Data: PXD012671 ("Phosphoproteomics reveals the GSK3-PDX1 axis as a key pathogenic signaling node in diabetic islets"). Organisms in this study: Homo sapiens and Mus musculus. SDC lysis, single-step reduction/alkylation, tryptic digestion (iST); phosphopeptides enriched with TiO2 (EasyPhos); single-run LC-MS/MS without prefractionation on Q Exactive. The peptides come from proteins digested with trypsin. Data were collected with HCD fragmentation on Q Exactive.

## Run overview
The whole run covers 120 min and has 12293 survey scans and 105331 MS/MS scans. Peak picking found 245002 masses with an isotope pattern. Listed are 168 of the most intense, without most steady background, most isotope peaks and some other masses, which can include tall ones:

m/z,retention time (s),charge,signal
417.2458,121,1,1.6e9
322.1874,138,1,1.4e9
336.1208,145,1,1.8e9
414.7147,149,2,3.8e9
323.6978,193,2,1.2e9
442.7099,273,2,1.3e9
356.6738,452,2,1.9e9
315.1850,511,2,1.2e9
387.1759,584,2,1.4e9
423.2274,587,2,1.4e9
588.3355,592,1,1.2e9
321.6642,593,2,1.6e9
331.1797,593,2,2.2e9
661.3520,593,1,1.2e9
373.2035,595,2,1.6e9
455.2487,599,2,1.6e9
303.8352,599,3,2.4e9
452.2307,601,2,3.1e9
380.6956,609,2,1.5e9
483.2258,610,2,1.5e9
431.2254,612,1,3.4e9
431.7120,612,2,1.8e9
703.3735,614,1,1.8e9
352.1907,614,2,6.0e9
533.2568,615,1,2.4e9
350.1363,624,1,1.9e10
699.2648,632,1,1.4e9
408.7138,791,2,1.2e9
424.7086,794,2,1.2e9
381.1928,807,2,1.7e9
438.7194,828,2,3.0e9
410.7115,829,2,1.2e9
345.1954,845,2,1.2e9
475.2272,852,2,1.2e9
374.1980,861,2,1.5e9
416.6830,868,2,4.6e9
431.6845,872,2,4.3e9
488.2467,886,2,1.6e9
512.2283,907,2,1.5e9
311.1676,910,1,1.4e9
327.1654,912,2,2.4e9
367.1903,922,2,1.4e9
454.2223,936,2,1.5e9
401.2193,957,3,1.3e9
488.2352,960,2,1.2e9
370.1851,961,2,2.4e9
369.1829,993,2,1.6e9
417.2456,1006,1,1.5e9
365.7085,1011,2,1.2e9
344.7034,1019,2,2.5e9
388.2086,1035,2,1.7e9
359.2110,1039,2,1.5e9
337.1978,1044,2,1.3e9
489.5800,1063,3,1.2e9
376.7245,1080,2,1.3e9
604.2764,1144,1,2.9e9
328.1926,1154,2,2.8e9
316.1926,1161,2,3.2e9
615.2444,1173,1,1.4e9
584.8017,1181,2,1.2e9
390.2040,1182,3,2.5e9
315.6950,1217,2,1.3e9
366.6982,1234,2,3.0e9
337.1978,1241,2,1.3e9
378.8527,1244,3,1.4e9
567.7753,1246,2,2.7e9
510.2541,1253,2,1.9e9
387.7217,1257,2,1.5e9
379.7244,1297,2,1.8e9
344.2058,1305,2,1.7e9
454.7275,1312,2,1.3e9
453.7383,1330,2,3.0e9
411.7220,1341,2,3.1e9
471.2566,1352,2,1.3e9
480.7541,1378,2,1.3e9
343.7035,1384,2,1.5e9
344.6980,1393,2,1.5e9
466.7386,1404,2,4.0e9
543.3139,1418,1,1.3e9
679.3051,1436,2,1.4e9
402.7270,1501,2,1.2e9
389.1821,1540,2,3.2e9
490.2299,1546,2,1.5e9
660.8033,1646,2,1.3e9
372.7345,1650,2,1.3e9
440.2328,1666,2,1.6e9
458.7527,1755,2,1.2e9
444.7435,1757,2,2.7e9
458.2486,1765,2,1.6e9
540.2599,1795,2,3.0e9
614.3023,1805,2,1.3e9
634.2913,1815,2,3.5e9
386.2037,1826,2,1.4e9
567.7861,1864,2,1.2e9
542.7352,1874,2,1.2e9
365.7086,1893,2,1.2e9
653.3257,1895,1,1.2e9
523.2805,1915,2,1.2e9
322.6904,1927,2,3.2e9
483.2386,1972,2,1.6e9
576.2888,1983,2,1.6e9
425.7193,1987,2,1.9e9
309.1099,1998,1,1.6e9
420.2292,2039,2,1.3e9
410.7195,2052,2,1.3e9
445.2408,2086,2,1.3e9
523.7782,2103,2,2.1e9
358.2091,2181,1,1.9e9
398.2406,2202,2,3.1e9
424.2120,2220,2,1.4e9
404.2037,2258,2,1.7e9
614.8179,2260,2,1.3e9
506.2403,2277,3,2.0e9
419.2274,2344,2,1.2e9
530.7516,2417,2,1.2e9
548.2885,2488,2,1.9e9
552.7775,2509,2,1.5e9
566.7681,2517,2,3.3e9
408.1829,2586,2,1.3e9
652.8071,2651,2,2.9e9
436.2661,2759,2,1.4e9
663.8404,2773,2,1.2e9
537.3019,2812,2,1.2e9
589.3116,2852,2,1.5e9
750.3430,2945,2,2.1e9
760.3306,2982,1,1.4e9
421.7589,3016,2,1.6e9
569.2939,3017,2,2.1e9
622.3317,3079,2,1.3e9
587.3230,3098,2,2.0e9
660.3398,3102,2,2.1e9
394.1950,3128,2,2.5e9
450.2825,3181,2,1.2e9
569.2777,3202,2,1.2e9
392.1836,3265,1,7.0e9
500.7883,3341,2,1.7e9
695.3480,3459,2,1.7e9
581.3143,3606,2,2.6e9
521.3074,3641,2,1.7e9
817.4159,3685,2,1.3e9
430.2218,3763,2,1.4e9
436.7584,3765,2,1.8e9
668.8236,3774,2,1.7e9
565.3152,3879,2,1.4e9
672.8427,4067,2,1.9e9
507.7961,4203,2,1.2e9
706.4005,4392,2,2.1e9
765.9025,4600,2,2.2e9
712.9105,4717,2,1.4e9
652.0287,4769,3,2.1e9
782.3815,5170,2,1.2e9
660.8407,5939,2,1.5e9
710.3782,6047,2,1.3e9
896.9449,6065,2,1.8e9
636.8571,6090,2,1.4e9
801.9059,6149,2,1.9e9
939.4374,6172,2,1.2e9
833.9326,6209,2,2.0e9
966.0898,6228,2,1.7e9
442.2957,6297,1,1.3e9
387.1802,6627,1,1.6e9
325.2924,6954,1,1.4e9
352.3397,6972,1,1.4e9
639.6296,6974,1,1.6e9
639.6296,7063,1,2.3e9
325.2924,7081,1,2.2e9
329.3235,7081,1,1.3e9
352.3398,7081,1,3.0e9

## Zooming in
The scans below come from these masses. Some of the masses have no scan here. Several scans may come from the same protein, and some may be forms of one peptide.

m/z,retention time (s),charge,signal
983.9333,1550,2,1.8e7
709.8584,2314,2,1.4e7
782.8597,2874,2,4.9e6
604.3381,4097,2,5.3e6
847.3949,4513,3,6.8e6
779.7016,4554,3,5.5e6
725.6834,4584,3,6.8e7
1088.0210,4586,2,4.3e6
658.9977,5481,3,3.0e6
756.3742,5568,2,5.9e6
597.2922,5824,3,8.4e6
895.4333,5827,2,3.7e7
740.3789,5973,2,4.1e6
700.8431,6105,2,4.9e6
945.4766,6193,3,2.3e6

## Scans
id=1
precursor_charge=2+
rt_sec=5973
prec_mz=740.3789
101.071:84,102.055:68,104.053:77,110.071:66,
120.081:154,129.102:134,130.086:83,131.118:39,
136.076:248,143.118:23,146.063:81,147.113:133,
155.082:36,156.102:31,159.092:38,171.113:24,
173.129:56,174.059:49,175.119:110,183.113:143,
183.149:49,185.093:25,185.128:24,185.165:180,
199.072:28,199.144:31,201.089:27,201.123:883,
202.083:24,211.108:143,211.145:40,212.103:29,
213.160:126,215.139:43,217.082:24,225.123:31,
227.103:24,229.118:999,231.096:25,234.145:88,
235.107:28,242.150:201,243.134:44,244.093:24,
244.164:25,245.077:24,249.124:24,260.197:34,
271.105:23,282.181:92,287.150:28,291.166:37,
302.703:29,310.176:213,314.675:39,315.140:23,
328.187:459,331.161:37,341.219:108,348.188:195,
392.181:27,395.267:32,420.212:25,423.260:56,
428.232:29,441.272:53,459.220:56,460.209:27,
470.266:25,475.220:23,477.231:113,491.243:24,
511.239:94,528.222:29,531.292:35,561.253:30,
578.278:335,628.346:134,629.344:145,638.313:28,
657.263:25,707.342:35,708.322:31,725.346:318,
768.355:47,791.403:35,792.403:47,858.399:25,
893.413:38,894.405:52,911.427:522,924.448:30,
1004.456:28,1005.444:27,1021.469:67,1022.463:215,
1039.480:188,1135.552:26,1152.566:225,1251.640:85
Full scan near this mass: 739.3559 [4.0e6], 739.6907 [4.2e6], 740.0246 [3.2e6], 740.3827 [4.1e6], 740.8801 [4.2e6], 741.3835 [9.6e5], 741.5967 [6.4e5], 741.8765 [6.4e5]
Likeliest peptide: EVVLQWFTENSK - near certain, 99%
Fragment annotation: 101.07 = immonium Q; 102.06 = a1; 120.08 = immonium F; 129.10 = y1-H2O; 130.09 = y1-NH3; 147.11 = y1; 159.09 = immonium W; 185.17 = internal VL-CO; 199.14 = internal VV; 201.12 = a2; 202.08 = internal NS; 211.11 = b2-H2O; 213.16 = internal VL; 229.12 = b2; 231.10 = internal TE; 234.15 = y2; 242.15 = internal LQ; 244.09 = internal EN; 249.12 = internal FT; 310.18 = b3-H2O; 328.19 = b3; 331.16 = y3-NH3; 341.22 = internal VLQ; 348.19 = y3; 423.26 = b4-H2O; 428.23 = internal LQW; 441.27 = b4; 459.22 = y4-H2O; 460.21 = y4-NH3; 477.23 = y4; 511.24 = y8-H2O^2; 561.25 = y5-NH3; 578.28 = y5; 707.34 = y6-H2O; 708.32 = y6-NH3; 725.35 = y6; 893.41 = y7-H2O; 894.41 = y7-NH3; 911.43 = y7; 1021.47 = y8-H2O; 1022.46 = y8-NH3; 1039.48 = y8; 1135.55 = y9-NH3; 1152.57 = y9; 1251.64 = y10

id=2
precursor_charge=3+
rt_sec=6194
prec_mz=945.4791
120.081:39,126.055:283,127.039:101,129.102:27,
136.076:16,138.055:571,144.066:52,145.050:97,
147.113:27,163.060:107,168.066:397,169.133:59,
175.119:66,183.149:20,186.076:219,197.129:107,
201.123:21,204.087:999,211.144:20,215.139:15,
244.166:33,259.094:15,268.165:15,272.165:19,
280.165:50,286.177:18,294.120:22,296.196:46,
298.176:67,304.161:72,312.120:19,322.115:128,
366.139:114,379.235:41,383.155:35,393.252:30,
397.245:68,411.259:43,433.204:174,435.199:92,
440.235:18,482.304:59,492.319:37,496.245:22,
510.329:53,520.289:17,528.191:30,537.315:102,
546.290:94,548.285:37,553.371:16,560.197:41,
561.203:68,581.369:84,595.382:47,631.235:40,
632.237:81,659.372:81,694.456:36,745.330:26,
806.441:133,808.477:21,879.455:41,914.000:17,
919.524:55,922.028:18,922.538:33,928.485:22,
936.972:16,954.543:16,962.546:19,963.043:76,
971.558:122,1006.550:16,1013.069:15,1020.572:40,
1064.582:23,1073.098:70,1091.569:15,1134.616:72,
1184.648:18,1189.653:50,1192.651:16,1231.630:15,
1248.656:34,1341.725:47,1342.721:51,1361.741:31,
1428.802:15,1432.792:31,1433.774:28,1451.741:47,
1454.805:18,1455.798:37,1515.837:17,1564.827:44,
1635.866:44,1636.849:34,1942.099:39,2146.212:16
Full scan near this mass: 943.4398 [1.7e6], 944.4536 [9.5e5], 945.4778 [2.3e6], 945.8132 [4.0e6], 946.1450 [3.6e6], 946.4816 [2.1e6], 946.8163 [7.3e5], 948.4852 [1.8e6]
Likeliest peptide: VPVTLALN[Glycan:HexNAc2Hex3]NTLFLIEER - very likely, 90%
Fragment annotation: 120.08 = immonium F; 138.06 = HexNAc fragment oxonium; 144.07 = HexNAc fragment oxonium; 168.07 = HexNAc-2H2O oxonium; 169.13 = a2; 175.12 = y1; 186.08 = HexNAc-H2O oxonium; 197.13 = b2; 201.12 = internal VT; 204.09 = HexNAc oxonium; 215.14 = internal TL; 259.09 = internal EE; 268.17 = internal TLA-H2O; 280.17 = internal PVT-H2O; 286.18 = internal TLA; 296.20 = b3; 298.18 = internal PVT; 304.16 = y2; 366.14 = HexHexNAc oxonium; 379.24 = b4-H2O; 397.25 = b4; 411.26 = internal PVTL; 433.20 = y3; 492.32 = b5-H2O; 510.33 = b5; 528.19 = Hex2HexNAc oxonium; 546.29 = y4; 553.37 = a6; 581.37 = b6; 595.38 = internal PVTLAL; 659.37 = y5; 694.46 = b7; 806.44 = y6; 919.52 = y7; 922.03 = y16^2; 922.54 = b9; 971.56 = Y0^2; 1006.55 = b10-NH3; 1020.57 = y8; 1073.10 = Y1^2; 1134.62 = y9; 1231.63 = y10-NH3; 1248.66 = y10; 1361.74 = y11; 1432.79 = y12; 1942.10 = Y0

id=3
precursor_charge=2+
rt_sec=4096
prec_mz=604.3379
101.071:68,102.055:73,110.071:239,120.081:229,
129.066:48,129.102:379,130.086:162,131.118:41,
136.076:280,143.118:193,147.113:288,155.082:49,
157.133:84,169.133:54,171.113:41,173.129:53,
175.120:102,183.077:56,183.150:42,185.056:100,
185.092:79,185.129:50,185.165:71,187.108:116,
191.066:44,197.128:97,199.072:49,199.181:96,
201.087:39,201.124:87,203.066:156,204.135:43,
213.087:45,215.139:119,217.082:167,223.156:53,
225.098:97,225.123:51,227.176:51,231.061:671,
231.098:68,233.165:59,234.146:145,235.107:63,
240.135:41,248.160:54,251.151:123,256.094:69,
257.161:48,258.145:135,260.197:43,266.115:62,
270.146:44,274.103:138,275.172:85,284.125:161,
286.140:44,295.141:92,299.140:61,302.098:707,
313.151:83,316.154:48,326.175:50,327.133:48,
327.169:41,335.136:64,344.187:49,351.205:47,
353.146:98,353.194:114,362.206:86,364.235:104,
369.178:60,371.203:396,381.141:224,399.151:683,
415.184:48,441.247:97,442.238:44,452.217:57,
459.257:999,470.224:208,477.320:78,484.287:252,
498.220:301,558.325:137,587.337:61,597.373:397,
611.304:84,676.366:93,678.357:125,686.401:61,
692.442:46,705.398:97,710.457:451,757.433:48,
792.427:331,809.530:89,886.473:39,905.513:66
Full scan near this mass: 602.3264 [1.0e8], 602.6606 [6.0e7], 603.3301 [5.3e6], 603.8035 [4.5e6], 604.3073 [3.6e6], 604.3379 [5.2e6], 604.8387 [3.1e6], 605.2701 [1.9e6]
Likeliest peptide: EATD[Dehydrated]VIIIHSK - toss-up, 40%; else EAT[Dehydrated]DVIIIHSK - long shot, 35%; else E[Dehydrated]ATDVIIIHSK - long shot, 15%
Positional isomers that this scan does not fully resolve.
Fragment annotation for the leading candidate: 102.06 = a1; 110.07 = immonium H; 129.10 = y1-H2O; 130.09 = y1-NH3; 147.11 = y1; 183.08 = b2-H2O; 201.09 = b2; 234.15 = y2; 284.13 = b3-H2O; 353.19 = y3-H2O; 364.24 = internal IIH; 369.18 = internal ATD[Dehydrated]V; 371.20 = y3; 381.14 = b4-H2O; 399.15 = b4; 470.22 = a5; 477.32 = internal IIIH; 484.29 = y4; 498.22 = b5; 597.37 = y5; 611.30 = b6; 692.44 = y6-H2O; 710.46 = y6; 809.53 = y7

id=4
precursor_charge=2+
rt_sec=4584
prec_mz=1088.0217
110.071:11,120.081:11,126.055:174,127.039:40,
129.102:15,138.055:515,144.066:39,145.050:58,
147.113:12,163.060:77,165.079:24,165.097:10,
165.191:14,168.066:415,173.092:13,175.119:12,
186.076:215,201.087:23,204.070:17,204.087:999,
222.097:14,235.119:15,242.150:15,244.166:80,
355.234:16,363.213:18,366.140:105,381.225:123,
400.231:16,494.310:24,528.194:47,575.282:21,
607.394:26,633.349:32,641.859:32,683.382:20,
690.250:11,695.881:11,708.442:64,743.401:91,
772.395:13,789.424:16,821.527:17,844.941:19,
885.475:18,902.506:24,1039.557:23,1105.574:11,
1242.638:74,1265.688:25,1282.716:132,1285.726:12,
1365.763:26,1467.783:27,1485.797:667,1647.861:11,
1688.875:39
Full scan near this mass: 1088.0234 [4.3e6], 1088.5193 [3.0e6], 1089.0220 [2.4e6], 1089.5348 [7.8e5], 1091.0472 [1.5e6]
Likeliest peptide: AEFN[Glycan:HexNAc2Hex3]ITLIHPK - very likely, 90%
Fragment annotation: 110.07 = immonium H; 120.08 = immonium F; 129.10 = y1-H2O; 138.06 = HexNAc fragment oxonium; 144.07 = HexNAc fragment oxonium; 147.11 = y1; 168.07 = HexNAc-2H2O oxonium; 173.09 = a2; 186.08 = HexNAc-H2O oxonium; 201.09 = b2; 204.09 = HexNAc oxonium; 235.12 = internal HP; 244.17 = y2; 363.21 = y3-H2O; 366.14 = HexHexNAc oxonium; 381.23 = y3; 494.31 = y4; 528.19 = Hex2HexNAc oxonium; 575.28 = b5; 607.39 = y5; 641.86 = Y0^2; 708.44 = y6; 743.40 = Y1^2; 772.40 = b7-NH3; 821.53 = y7; 844.94 = Y2^2; 885.48 = b8-NH3; 902.51 = b8; 1039.56 = b9; 1282.72 = Y0; 1485.80 = Y1; 1688.88 = Y2

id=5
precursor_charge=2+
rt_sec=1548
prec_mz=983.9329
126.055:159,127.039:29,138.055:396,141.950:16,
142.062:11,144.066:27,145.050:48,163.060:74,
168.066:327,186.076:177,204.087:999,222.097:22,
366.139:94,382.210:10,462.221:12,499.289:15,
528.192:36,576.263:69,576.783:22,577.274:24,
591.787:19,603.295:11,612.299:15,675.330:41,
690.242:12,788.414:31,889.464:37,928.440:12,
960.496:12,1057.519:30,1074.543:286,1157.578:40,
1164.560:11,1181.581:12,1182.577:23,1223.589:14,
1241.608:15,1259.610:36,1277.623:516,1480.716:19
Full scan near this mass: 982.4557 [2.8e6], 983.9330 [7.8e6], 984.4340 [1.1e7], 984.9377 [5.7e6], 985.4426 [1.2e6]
Likeliest peptide: N[Glycan:HexNAc2Hex3]ATLVNEADK - very likely, 90%
Fragment annotation: 138.06 = HexNAc fragment oxonium; 144.07 = HexNAc fragment oxonium; 168.07 = HexNAc-2H2O oxonium; 186.08 = HexNAc-H2O oxonium; 204.09 = HexNAc oxonium; 366.14 = HexHexNAc oxonium; 382.21 = b4-H2O; 462.22 = y4; 499.29 = b5; 528.19 = Hex2HexNAc oxonium; 576.26 = y5; 675.33 = y6; 788.41 = y7; 889.46 = y8; 928.44 = b9; 960.50 = y9; 1074.54 = Y0; 1277.62 = Y1; 1480.72 = Y2

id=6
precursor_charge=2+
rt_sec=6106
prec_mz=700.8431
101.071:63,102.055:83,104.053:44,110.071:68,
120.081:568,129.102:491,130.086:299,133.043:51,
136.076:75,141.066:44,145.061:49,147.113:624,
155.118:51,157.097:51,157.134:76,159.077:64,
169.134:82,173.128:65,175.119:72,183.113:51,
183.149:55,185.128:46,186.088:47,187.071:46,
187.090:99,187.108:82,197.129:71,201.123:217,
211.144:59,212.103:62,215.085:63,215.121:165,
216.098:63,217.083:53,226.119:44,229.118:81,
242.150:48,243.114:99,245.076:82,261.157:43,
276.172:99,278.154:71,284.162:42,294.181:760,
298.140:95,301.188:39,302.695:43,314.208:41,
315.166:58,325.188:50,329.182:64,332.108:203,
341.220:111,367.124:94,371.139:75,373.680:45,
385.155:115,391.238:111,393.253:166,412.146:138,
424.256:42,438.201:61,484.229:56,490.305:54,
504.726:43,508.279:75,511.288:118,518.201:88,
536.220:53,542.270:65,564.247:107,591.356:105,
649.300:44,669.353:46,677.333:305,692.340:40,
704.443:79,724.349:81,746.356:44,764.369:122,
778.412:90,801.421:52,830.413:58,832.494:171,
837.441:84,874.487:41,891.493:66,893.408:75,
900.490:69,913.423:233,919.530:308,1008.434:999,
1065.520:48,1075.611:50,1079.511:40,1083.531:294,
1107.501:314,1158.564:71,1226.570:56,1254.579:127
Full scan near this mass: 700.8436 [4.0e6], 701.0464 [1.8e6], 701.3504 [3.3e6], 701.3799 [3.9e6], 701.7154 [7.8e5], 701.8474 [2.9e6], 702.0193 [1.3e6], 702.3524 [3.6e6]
Likeliest peptide: M[Oxidation]LS[Dehydrated]SFLSEDVFK - long shot, 25%; else M[Oxidation]LSS[Dehydrated]FLSEDVFK - long shot, 25%; else anything else - toss-up, 50%
Positional isomers that this scan does not fully resolve.
Fragment annotation for the leading candidate: 102.06 = immonium E; 104.05 = immonium M; 120.08 = immonium F; 129.10 = y1-H2O; 130.09 = y1-NH3; 147.11 = y1; 155.12 = internal LS[Dehydrated]-CO; 173.13 = internal LS-CO; 183.11 = internal LS[Dehydrated]; 197.13 = b2-CH4SO; 201.12 = internal LS; 217.08 = internal SE; 243.11 = b2-H2O; 245.08 = internal ED; 276.17 = y2-H2O; 294.18 = y2; 332.11 = internal SED; 393.25 = y3; 508.28 = y4; 564.25 = b5; 677.33 = b6; 692.34 = prec-NH3^2; 724.35 = y6; 746.36 = b7-H2O; 764.37 = b7; 837.44 = y7; 893.41 = b8; 1008.43 = b9; 1079.51 = a10; 1107.50 = b10; 1226.57 = a11; 1254.58 = b11

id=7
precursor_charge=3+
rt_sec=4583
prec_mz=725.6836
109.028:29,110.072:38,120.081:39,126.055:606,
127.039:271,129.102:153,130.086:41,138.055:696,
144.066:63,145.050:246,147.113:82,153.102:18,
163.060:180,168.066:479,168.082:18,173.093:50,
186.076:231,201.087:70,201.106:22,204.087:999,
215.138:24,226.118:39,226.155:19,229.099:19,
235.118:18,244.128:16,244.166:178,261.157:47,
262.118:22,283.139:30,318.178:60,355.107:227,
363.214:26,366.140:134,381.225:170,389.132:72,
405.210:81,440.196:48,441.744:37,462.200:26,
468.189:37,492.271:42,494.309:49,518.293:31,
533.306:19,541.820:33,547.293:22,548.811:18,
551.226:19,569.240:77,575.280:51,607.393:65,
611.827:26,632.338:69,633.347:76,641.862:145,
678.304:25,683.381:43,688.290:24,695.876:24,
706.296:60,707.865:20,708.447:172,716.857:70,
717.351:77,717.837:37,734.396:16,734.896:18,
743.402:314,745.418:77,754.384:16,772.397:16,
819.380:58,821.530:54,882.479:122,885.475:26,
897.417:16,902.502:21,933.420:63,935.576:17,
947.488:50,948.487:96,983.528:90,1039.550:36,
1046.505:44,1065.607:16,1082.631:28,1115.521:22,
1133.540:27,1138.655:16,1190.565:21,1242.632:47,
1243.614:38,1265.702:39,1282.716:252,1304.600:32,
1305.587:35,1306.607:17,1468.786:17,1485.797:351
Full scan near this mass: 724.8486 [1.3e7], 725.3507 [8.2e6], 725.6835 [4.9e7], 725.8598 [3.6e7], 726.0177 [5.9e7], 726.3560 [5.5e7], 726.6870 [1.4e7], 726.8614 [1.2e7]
Likeliest peptide: AEFN[Glycan:HexNAc2Hex3]ITLIHPK - very likely, 90%
Fragment annotation: 110.07 = immonium H; 120.08 = immonium F; 129.10 = y1-H2O; 130.09 = y1-NH3; 138.06 = HexNAc fragment oxonium; 144.07 = HexNAc fragment oxonium; 147.11 = y1; 168.07 = HexNAc-2H2O oxonium; 173.09 = a2; 186.08 = HexNAc-H2O oxonium; 201.09 = b2; 204.09 = HexNAc oxonium; 215.14 = internal IT; 226.16 = y2-H2O; 235.12 = internal HP; 244.17 = y2; 262.12 = internal FN; 363.21 = y3-H2O; 366.14 = HexHexNAc oxonium; 381.23 = y3; 462.20 = b4; 494.31 = y4; 533.31 = y9-NH3^2; 541.82 = y9^2; 575.28 = b5; 607.39 = y5; 641.86 = Y0^2; 708.45 = y6; 743.40 = Y1^2; 772.40 = b7-NH3; 821.53 = y7; 885.48 = b8-NH3; 902.50 = b8; 935.58 = y8; 1039.55 = b9; 1065.61 = y9-NH3; 1082.63 = y9; 1282.72 = Y0; 1485.80 = Y1

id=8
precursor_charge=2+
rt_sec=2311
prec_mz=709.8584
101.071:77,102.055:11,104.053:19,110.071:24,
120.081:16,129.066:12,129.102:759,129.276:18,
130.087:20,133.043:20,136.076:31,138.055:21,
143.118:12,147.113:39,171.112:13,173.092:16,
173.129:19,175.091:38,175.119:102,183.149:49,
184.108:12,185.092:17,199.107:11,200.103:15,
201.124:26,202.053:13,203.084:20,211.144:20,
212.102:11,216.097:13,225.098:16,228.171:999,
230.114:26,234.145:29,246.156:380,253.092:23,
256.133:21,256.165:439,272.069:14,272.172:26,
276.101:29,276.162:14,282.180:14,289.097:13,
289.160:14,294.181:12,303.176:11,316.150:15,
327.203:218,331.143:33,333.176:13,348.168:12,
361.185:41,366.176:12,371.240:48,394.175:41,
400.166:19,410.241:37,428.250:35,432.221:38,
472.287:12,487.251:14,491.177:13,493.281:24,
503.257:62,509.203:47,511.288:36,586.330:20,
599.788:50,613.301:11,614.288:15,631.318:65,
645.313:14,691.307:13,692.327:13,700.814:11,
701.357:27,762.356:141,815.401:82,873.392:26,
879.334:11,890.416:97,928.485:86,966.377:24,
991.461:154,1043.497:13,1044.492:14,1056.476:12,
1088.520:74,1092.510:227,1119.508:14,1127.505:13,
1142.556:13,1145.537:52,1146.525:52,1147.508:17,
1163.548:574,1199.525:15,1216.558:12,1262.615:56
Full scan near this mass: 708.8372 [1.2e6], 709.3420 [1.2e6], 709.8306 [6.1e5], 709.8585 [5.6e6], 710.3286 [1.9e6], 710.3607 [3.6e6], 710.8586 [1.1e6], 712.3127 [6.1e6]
Likeliest peptide: [Carbamidomethyl]-VVATTQMQAADAR - likely, 70%; else anything else - long shot, 30%
Fragment annotation: 101.07 = immonium Q; 104.05 = immonium M; 129.10 = a1; 143.12 = internal VA-CO; 171.11 = internal VA; 173.09 = internal AT; 175.12 = y1; 200.10 = internal QA; 212.10 = internal TQ-H2O; 228.17 = a2; 230.11 = internal TQ; 246.16 = y2; 256.17 = b2; 327.20 = b3; 331.14 = internal MQA; 361.19 = y3; 410.24 = b4-H2O; 428.25 = b4; 432.22 = y4; 503.26 = y5; 511.29 = b5-H2O; 613.30 = y6-H2O; 614.29 = y6-NH3; 631.32 = y6; 762.36 = y7; 873.39 = y8-NH3; 890.42 = y8; 991.46 = y9; 1092.51 = y10; 1145.54 = y11-H2O; 1146.53 = y11-NH3; 1163.55 = y11; 1262.62 = y12

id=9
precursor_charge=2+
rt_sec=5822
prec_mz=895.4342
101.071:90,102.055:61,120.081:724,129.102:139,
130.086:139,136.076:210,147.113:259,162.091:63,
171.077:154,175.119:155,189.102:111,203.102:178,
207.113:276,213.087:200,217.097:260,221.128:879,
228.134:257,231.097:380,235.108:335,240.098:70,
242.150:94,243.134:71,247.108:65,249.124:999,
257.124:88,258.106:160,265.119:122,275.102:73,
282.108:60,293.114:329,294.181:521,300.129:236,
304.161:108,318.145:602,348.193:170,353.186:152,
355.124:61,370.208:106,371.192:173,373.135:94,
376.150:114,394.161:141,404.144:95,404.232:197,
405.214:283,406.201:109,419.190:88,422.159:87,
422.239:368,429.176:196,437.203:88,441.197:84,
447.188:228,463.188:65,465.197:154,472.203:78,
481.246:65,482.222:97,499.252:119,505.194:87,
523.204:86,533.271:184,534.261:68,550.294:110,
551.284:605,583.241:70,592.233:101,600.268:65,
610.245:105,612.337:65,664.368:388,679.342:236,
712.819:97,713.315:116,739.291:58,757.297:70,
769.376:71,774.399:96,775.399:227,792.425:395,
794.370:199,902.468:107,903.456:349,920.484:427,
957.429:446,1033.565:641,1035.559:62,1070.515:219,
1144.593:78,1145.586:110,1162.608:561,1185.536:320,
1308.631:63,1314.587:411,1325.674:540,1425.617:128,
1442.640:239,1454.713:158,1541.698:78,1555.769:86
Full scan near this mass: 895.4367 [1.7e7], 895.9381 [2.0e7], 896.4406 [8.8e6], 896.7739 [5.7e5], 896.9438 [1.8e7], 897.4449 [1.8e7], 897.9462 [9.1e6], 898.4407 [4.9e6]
Likeliest peptide: FSTEYELQQLEQFK - near certain, 99%
Fragment annotation: 101.07 = immonium Q; 102.06 = immonium E; 120.08 = immonium F; 129.10 = y1-H2O; 130.09 = y1-NH3; 136.08 = immonium Y; 147.11 = y1; 203.10 = internal TE-CO; 207.11 = a2; 213.09 = internal TE-H2O; 217.10 = b2-H2O; 231.10 = internal TE; 235.11 = b2; 242.15 = internal LQ; 243.13 = internal EL; 257.12 = internal QQ; 265.12 = internal EY-CO; 275.10 = internal EY-H2O; 293.11 = internal EY; 294.18 = y2; 318.15 = b3-H2O; 370.21 = internal LQQ; 371.19 = internal ELQ; 376.15 = internal TEY-H2O; 394.16 = internal TEY; 404.23 = y3-H2O; 405.21 = y3-NH3; 422.24 = y3; 437.20 = a4; 447.19 = b4-H2O; 465.20 = b4; 499.25 = internal ELQQ; 523.20 = internal TEYE; 533.27 = y4-H2O; 534.26 = y4-NH3; 551.28 = y4; 610.25 = b5-H2O; 664.37 = y5; 739.29 = b6-H2O; 757.30 = b6; 769.38 = y12-H2O^2; 775.40 = y6-NH3; 792.43 = y6; 902.47 = y7-H2O; 903.46 = y7-NH3; 920.48 = y7; 1033.57 = y8; 1144.59 = y9-H2O; 1145.59 = y9-NH3; 1162.61 = y9; 1325.67 = y10; 1454.71 = y11; 1555.77 = y12

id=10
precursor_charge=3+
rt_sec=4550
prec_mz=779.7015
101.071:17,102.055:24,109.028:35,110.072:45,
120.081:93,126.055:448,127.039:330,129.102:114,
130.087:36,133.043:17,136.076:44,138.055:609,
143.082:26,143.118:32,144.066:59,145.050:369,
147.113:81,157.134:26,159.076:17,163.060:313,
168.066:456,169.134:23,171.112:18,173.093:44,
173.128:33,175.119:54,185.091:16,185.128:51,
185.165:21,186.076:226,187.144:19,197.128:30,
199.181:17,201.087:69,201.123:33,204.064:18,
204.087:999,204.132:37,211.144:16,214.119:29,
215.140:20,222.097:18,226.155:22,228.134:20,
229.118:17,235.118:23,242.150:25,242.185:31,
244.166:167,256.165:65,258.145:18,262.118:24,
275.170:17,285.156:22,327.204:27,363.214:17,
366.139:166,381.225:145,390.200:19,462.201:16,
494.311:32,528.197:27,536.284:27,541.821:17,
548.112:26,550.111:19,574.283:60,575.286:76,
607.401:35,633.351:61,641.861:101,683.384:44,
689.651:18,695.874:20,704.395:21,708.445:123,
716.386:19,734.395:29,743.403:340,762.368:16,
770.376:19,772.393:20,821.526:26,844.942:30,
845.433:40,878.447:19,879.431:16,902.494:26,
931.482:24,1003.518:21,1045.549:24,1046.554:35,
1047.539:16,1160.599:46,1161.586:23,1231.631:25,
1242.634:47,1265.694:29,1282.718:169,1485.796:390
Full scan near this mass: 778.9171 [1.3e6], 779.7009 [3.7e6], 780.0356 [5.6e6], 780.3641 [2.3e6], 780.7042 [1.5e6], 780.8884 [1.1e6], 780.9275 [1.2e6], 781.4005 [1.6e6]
Likeliest peptide: AEFN[Glycan:HexNAc2Hex4]ITLIHPK - very likely, 90%
Fragment annotation: 102.06 = immonium E; 110.07 = immonium H; 120.08 = immonium F; 129.10 = y1-H2O; 130.09 = y1-NH3; 138.06 = HexNAc fragment oxonium; 144.07 = HexNAc fragment oxonium; 147.11 = y1; 168.07 = HexNAc-2H2O oxonium; 173.09 = a2; 186.08 = HexNAc-H2O oxonium; 187.14 = internal IT-CO; 197.13 = internal IT-H2O; 201.09 = b2; 204.09 = HexNAc oxonium; 215.14 = internal IT; 226.16 = y2-H2O; 228.13 = internal NI; 235.12 = internal HP; 244.17 = y2; 262.12 = internal FN; 363.21 = y3-H2O; 366.14 = HexHexNAc oxonium; 381.23 = y3; 462.20 = b4; 494.31 = y4; 528.20 = Hex2HexNAc oxonium; 541.82 = y9^2; 575.29 = b5; 607.40 = y5; 641.86 = Y0^2; 708.45 = y6; 743.40 = Y1^2; 772.39 = b7-NH3; 821.53 = y7; 844.94 = Y2^2; 902.49 = b8; 1282.72 = Y0; 1485.80 = Y1

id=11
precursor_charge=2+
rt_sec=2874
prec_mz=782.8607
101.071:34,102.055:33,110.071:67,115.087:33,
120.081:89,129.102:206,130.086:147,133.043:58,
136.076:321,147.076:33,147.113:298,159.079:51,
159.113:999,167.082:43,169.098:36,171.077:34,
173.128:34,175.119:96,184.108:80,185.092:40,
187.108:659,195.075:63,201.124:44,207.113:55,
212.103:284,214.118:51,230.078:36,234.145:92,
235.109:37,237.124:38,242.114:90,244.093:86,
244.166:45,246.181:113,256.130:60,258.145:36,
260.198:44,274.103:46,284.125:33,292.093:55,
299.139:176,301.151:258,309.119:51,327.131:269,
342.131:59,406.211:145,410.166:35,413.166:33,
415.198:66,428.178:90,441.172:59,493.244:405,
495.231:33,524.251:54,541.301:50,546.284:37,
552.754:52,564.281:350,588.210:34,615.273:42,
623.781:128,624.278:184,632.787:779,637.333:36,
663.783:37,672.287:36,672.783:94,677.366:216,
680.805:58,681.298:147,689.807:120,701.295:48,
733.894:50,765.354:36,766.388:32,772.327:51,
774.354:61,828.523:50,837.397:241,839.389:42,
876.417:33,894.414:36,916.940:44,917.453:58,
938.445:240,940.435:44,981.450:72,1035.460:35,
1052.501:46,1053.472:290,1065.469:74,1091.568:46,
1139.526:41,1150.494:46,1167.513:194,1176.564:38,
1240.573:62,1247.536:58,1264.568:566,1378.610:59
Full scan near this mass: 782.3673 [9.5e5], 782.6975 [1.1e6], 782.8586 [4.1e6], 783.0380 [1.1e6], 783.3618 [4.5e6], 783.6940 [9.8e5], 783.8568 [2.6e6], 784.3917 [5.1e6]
Likeliest peptide: SVNPNDTC[Carbamidomethyl]LASC[Carbamidomethyl]VK - near certain, 99%
Fragment annotation: 129.10 = y1-H2O; 130.09 = y1-NH3; 133.04 = immonium C(cam); 147.11 = y1; 159.11 = a2; 169.10 = b2-H2O; 184.11 = internal NP-CO; 187.11 = b2; 212.10 = internal NP; 214.12 = internal VN; 230.08 = internal ND; 246.18 = y2; 284.13 = b3-NH3; 301.15 = b3; 327.13 = internal PND; 406.21 = y3; 428.18 = internal PNDT; 441.17 = internal NPND; 493.24 = y4; 564.28 = y5; 588.21 = internal PNDTC[Carbamidomethyl]; 623.78 = y11-H2O^2; 624.28 = y11-NH3^2; 632.79 = y11^2; 677.37 = y6; 680.81 = y12-H2O^2; 681.30 = y12-NH3^2; 689.81 = y12^2; 701.30 = internal PNDTC[Carbamidomethyl]L; 837.40 = y7; 938.45 = y8; 1035.46 = y9-H2O; 1053.47 = y9; 1150.49 = y10-NH3; 1167.51 = y10; 1247.54 = y11-NH3; 1264.57 = y11; 1378.61 = y12

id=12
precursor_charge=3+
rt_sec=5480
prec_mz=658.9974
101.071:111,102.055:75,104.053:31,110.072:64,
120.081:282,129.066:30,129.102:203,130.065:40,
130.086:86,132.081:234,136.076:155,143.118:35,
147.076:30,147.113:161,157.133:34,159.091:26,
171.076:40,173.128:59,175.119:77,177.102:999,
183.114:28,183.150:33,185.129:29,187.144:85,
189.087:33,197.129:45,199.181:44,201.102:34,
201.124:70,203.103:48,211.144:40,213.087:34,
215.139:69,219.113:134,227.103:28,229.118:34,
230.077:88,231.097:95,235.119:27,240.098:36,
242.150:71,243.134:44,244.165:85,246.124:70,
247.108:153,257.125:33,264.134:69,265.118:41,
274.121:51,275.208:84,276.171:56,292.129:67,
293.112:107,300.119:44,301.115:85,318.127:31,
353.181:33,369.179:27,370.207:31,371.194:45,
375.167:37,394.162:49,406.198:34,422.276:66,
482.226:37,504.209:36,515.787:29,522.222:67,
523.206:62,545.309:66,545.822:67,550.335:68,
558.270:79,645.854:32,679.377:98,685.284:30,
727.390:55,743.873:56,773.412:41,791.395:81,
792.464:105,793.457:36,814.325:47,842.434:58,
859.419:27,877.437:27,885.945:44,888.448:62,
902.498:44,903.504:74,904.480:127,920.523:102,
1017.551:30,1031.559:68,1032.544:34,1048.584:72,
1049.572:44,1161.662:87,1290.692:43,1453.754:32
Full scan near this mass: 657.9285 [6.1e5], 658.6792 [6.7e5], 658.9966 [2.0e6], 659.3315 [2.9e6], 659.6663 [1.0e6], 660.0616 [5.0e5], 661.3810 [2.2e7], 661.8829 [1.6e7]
Likeliest peptide: [Carbamidomethyl]-FSTEYELQQLEQFKK - very likely, 85%; else anything else - long shot, 15%
Fragment annotation: 101.07 = immonium Q; 102.06 = immonium E; 120.08 = immonium F; 129.10 = y1-H2O; 130.09 = y1-NH3; 136.08 = immonium Y; 147.11 = y1; 171.08 = internal ST-H2O; 177.10 = a1; 189.09 = internal ST; 203.10 = internal TE-CO; 213.09 = internal TE-H2O; 215.14 = internal EL-CO; 231.10 = internal TE; 242.15 = internal LQ; 243.13 = internal EL; 257.13 = internal QQ; 264.13 = a2; 265.12 = internal EY-CO; 274.12 = b2-H2O; 275.21 = y2; 276.17 = internal FK; 292.13 = b2; 293.11 = internal EY; 300.12 = internal STE-H2O; 318.13 = internal STE; 353.18 = internal ELQ-H2O; 370.21 = internal LQQ; 371.19 = internal ELQ; 375.17 = b3-H2O; 394.16 = internal TEY; 406.20 = internal YEL; 422.28 = y3; 504.21 = b4-H2O; 515.79 = y8-H2O^2; 522.22 = b4; 523.21 = internal TEYE; 550.34 = y4; 645.85 = y10^2; 679.38 = y5; 685.28 = b5; 727.39 = y11^2; 792.46 = y6; 814.33 = b6; 842.43 = y13^2; 877.44 = y14-NH3^2; 885.95 = y14^2; 902.50 = y7-H2O; 903.50 = y7-NH3; 920.52 = y7; 1031.56 = y8-NH3; 1048.58 = y8; 1161.66 = y9; 1290.69 = y10; 1453.75 = y11

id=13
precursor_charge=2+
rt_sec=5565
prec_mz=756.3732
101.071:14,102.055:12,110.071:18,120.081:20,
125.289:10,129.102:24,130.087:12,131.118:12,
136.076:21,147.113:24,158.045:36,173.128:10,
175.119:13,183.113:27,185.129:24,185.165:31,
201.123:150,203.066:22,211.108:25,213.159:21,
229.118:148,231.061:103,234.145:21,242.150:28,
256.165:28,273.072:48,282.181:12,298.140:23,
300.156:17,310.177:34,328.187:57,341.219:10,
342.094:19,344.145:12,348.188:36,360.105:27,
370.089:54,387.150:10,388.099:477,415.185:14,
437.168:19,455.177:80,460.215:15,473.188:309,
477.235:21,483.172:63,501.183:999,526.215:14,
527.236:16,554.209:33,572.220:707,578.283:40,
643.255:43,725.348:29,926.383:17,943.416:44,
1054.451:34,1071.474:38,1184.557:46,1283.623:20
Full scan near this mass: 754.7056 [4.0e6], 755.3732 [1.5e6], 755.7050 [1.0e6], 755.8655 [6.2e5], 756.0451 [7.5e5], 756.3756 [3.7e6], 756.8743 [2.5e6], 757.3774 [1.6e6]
Compared with scan 1, the neutral mass is about 31.99 Da heavier. The peaks in common include scan 1's b2, b3, y1, y2, y3, y4, y5 and y6. Shifted by that mass: that scan's y7 to 943.42, y8 to 1071.47, y9 to 1184.56, y10 to 1283.62.
Likeliest peptide: EVVLQW[Dioxidation]FTENSK - very likely, 90%
Fragment annotation: 101.07 = immonium Q; 102.06 = a1; 120.08 = immonium F; 129.10 = y1-H2O; 130.09 = y1-NH3; 147.11 = y1; 201.12 = a2; 211.11 = b2-H2O; 229.12 = b2; 234.15 = y2; 310.18 = b3-H2O; 328.19 = b3; 348.19 = y3; 477.24 = y4; 527.24 = y8-H2O^2; 578.28 = y5; 725.35 = y6; 926.38 = y7-NH3; 943.42 = y7; 1054.45 = y8-NH3; 1071.47 = y8; 1184.56 = y9; 1283.62 = y10

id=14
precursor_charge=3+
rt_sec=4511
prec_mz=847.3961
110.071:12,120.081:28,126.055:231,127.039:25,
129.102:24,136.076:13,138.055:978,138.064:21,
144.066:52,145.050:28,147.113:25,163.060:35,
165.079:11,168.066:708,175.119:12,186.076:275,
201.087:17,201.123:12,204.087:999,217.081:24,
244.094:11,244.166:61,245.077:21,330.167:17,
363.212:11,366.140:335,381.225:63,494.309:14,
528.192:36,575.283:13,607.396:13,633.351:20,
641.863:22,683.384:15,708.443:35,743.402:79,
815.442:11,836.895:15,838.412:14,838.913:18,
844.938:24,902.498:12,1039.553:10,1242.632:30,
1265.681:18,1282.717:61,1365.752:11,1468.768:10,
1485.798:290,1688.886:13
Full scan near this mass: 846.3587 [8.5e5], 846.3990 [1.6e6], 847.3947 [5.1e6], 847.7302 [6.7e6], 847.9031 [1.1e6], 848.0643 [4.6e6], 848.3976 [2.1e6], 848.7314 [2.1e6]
Likeliest peptide: AEFN[Glycan:HexNAc3Hex4]ITLIHPK - very likely, 90%
Fragment annotation: 110.07 = immonium H; 120.08 = immonium F; 129.10 = y1-H2O; 138.06 = HexNAc fragment oxonium; 144.07 = HexNAc fragment oxonium; 147.11 = y1; 168.07 = HexNAc-2H2O oxonium; 186.08 = HexNAc-H2O oxonium; 201.09 = b2; 204.09 = HexNAc oxonium; 244.17 = y2; 363.21 = y3-H2O; 366.14 = HexHexNAc oxonium; 381.23 = y3; 494.31 = y4; 528.19 = Hex2HexNAc oxonium; 575.28 = b5; 607.40 = y5; 641.86 = Y0^2; 708.44 = y6; 743.40 = Y1^2; 844.94 = Y2^2; 902.50 = b8; 1039.55 = b9; 1282.72 = Y0; 1485.80 = Y1; 1688.89 = Y2

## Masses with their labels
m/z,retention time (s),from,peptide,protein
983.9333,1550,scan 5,N[Glycan:HexNAc2Hex3]ATLVNEADK,ANPEP
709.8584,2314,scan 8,[Carbamidomethyl]-VVATTQMQAADAR (uncertain),"ANPEP, if the peptide is right"
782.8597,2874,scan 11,SVNPNDTC[Carbamidomethyl]LASC[Carbamidomethyl]VK,TSPAN13
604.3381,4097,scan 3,EATD[Dehydrated]VIIIHSK (site uncertain),ANPEP
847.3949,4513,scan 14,AEFN[Glycan:HexNAc3Hex4]ITLIHPK,ANPEP
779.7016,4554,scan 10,AEFN[Glycan:HexNAc2Hex4]ITLIHPK,ANPEP
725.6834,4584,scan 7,AEFN[Glycan:HexNAc2Hex3]ITLIHPK,ANPEP
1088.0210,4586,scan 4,AEFN[Glycan:HexNAc2Hex3]ITLIHPK,ANPEP
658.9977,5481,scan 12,[Carbamidomethyl]-FSTEYELQQLEQFKK,ANPEP
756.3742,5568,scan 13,EVVLQW[Dioxidation]FTENSK,ANPEP
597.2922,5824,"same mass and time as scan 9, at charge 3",FSTEYELQQLEQFK,ANPEP
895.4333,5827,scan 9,FSTEYELQQLEQFK,ANPEP
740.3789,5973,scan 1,EVVLQWFTENSK,ANPEP
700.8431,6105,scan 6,M[Oxidation]LS[Dehydrated]SFLSEDVFK (only a guess),"ANPEP, if the peptide is right"
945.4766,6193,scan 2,VPVTLALN[Glycan:HexNAc2Hex3]NTLFLIEER,ANPEP

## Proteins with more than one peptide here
- Scans 1, 2, 3, 4, 5, 7, 9, 10, 12, 13 and 14: 7 peptides of Aminopeptidase N (ANPEP, P15144). These scans cover residues 115-125, 231-241, 674-690, 818-827, 909-923 and 956-967 of its 967 residues. Scans 6 and 8 may belong here too.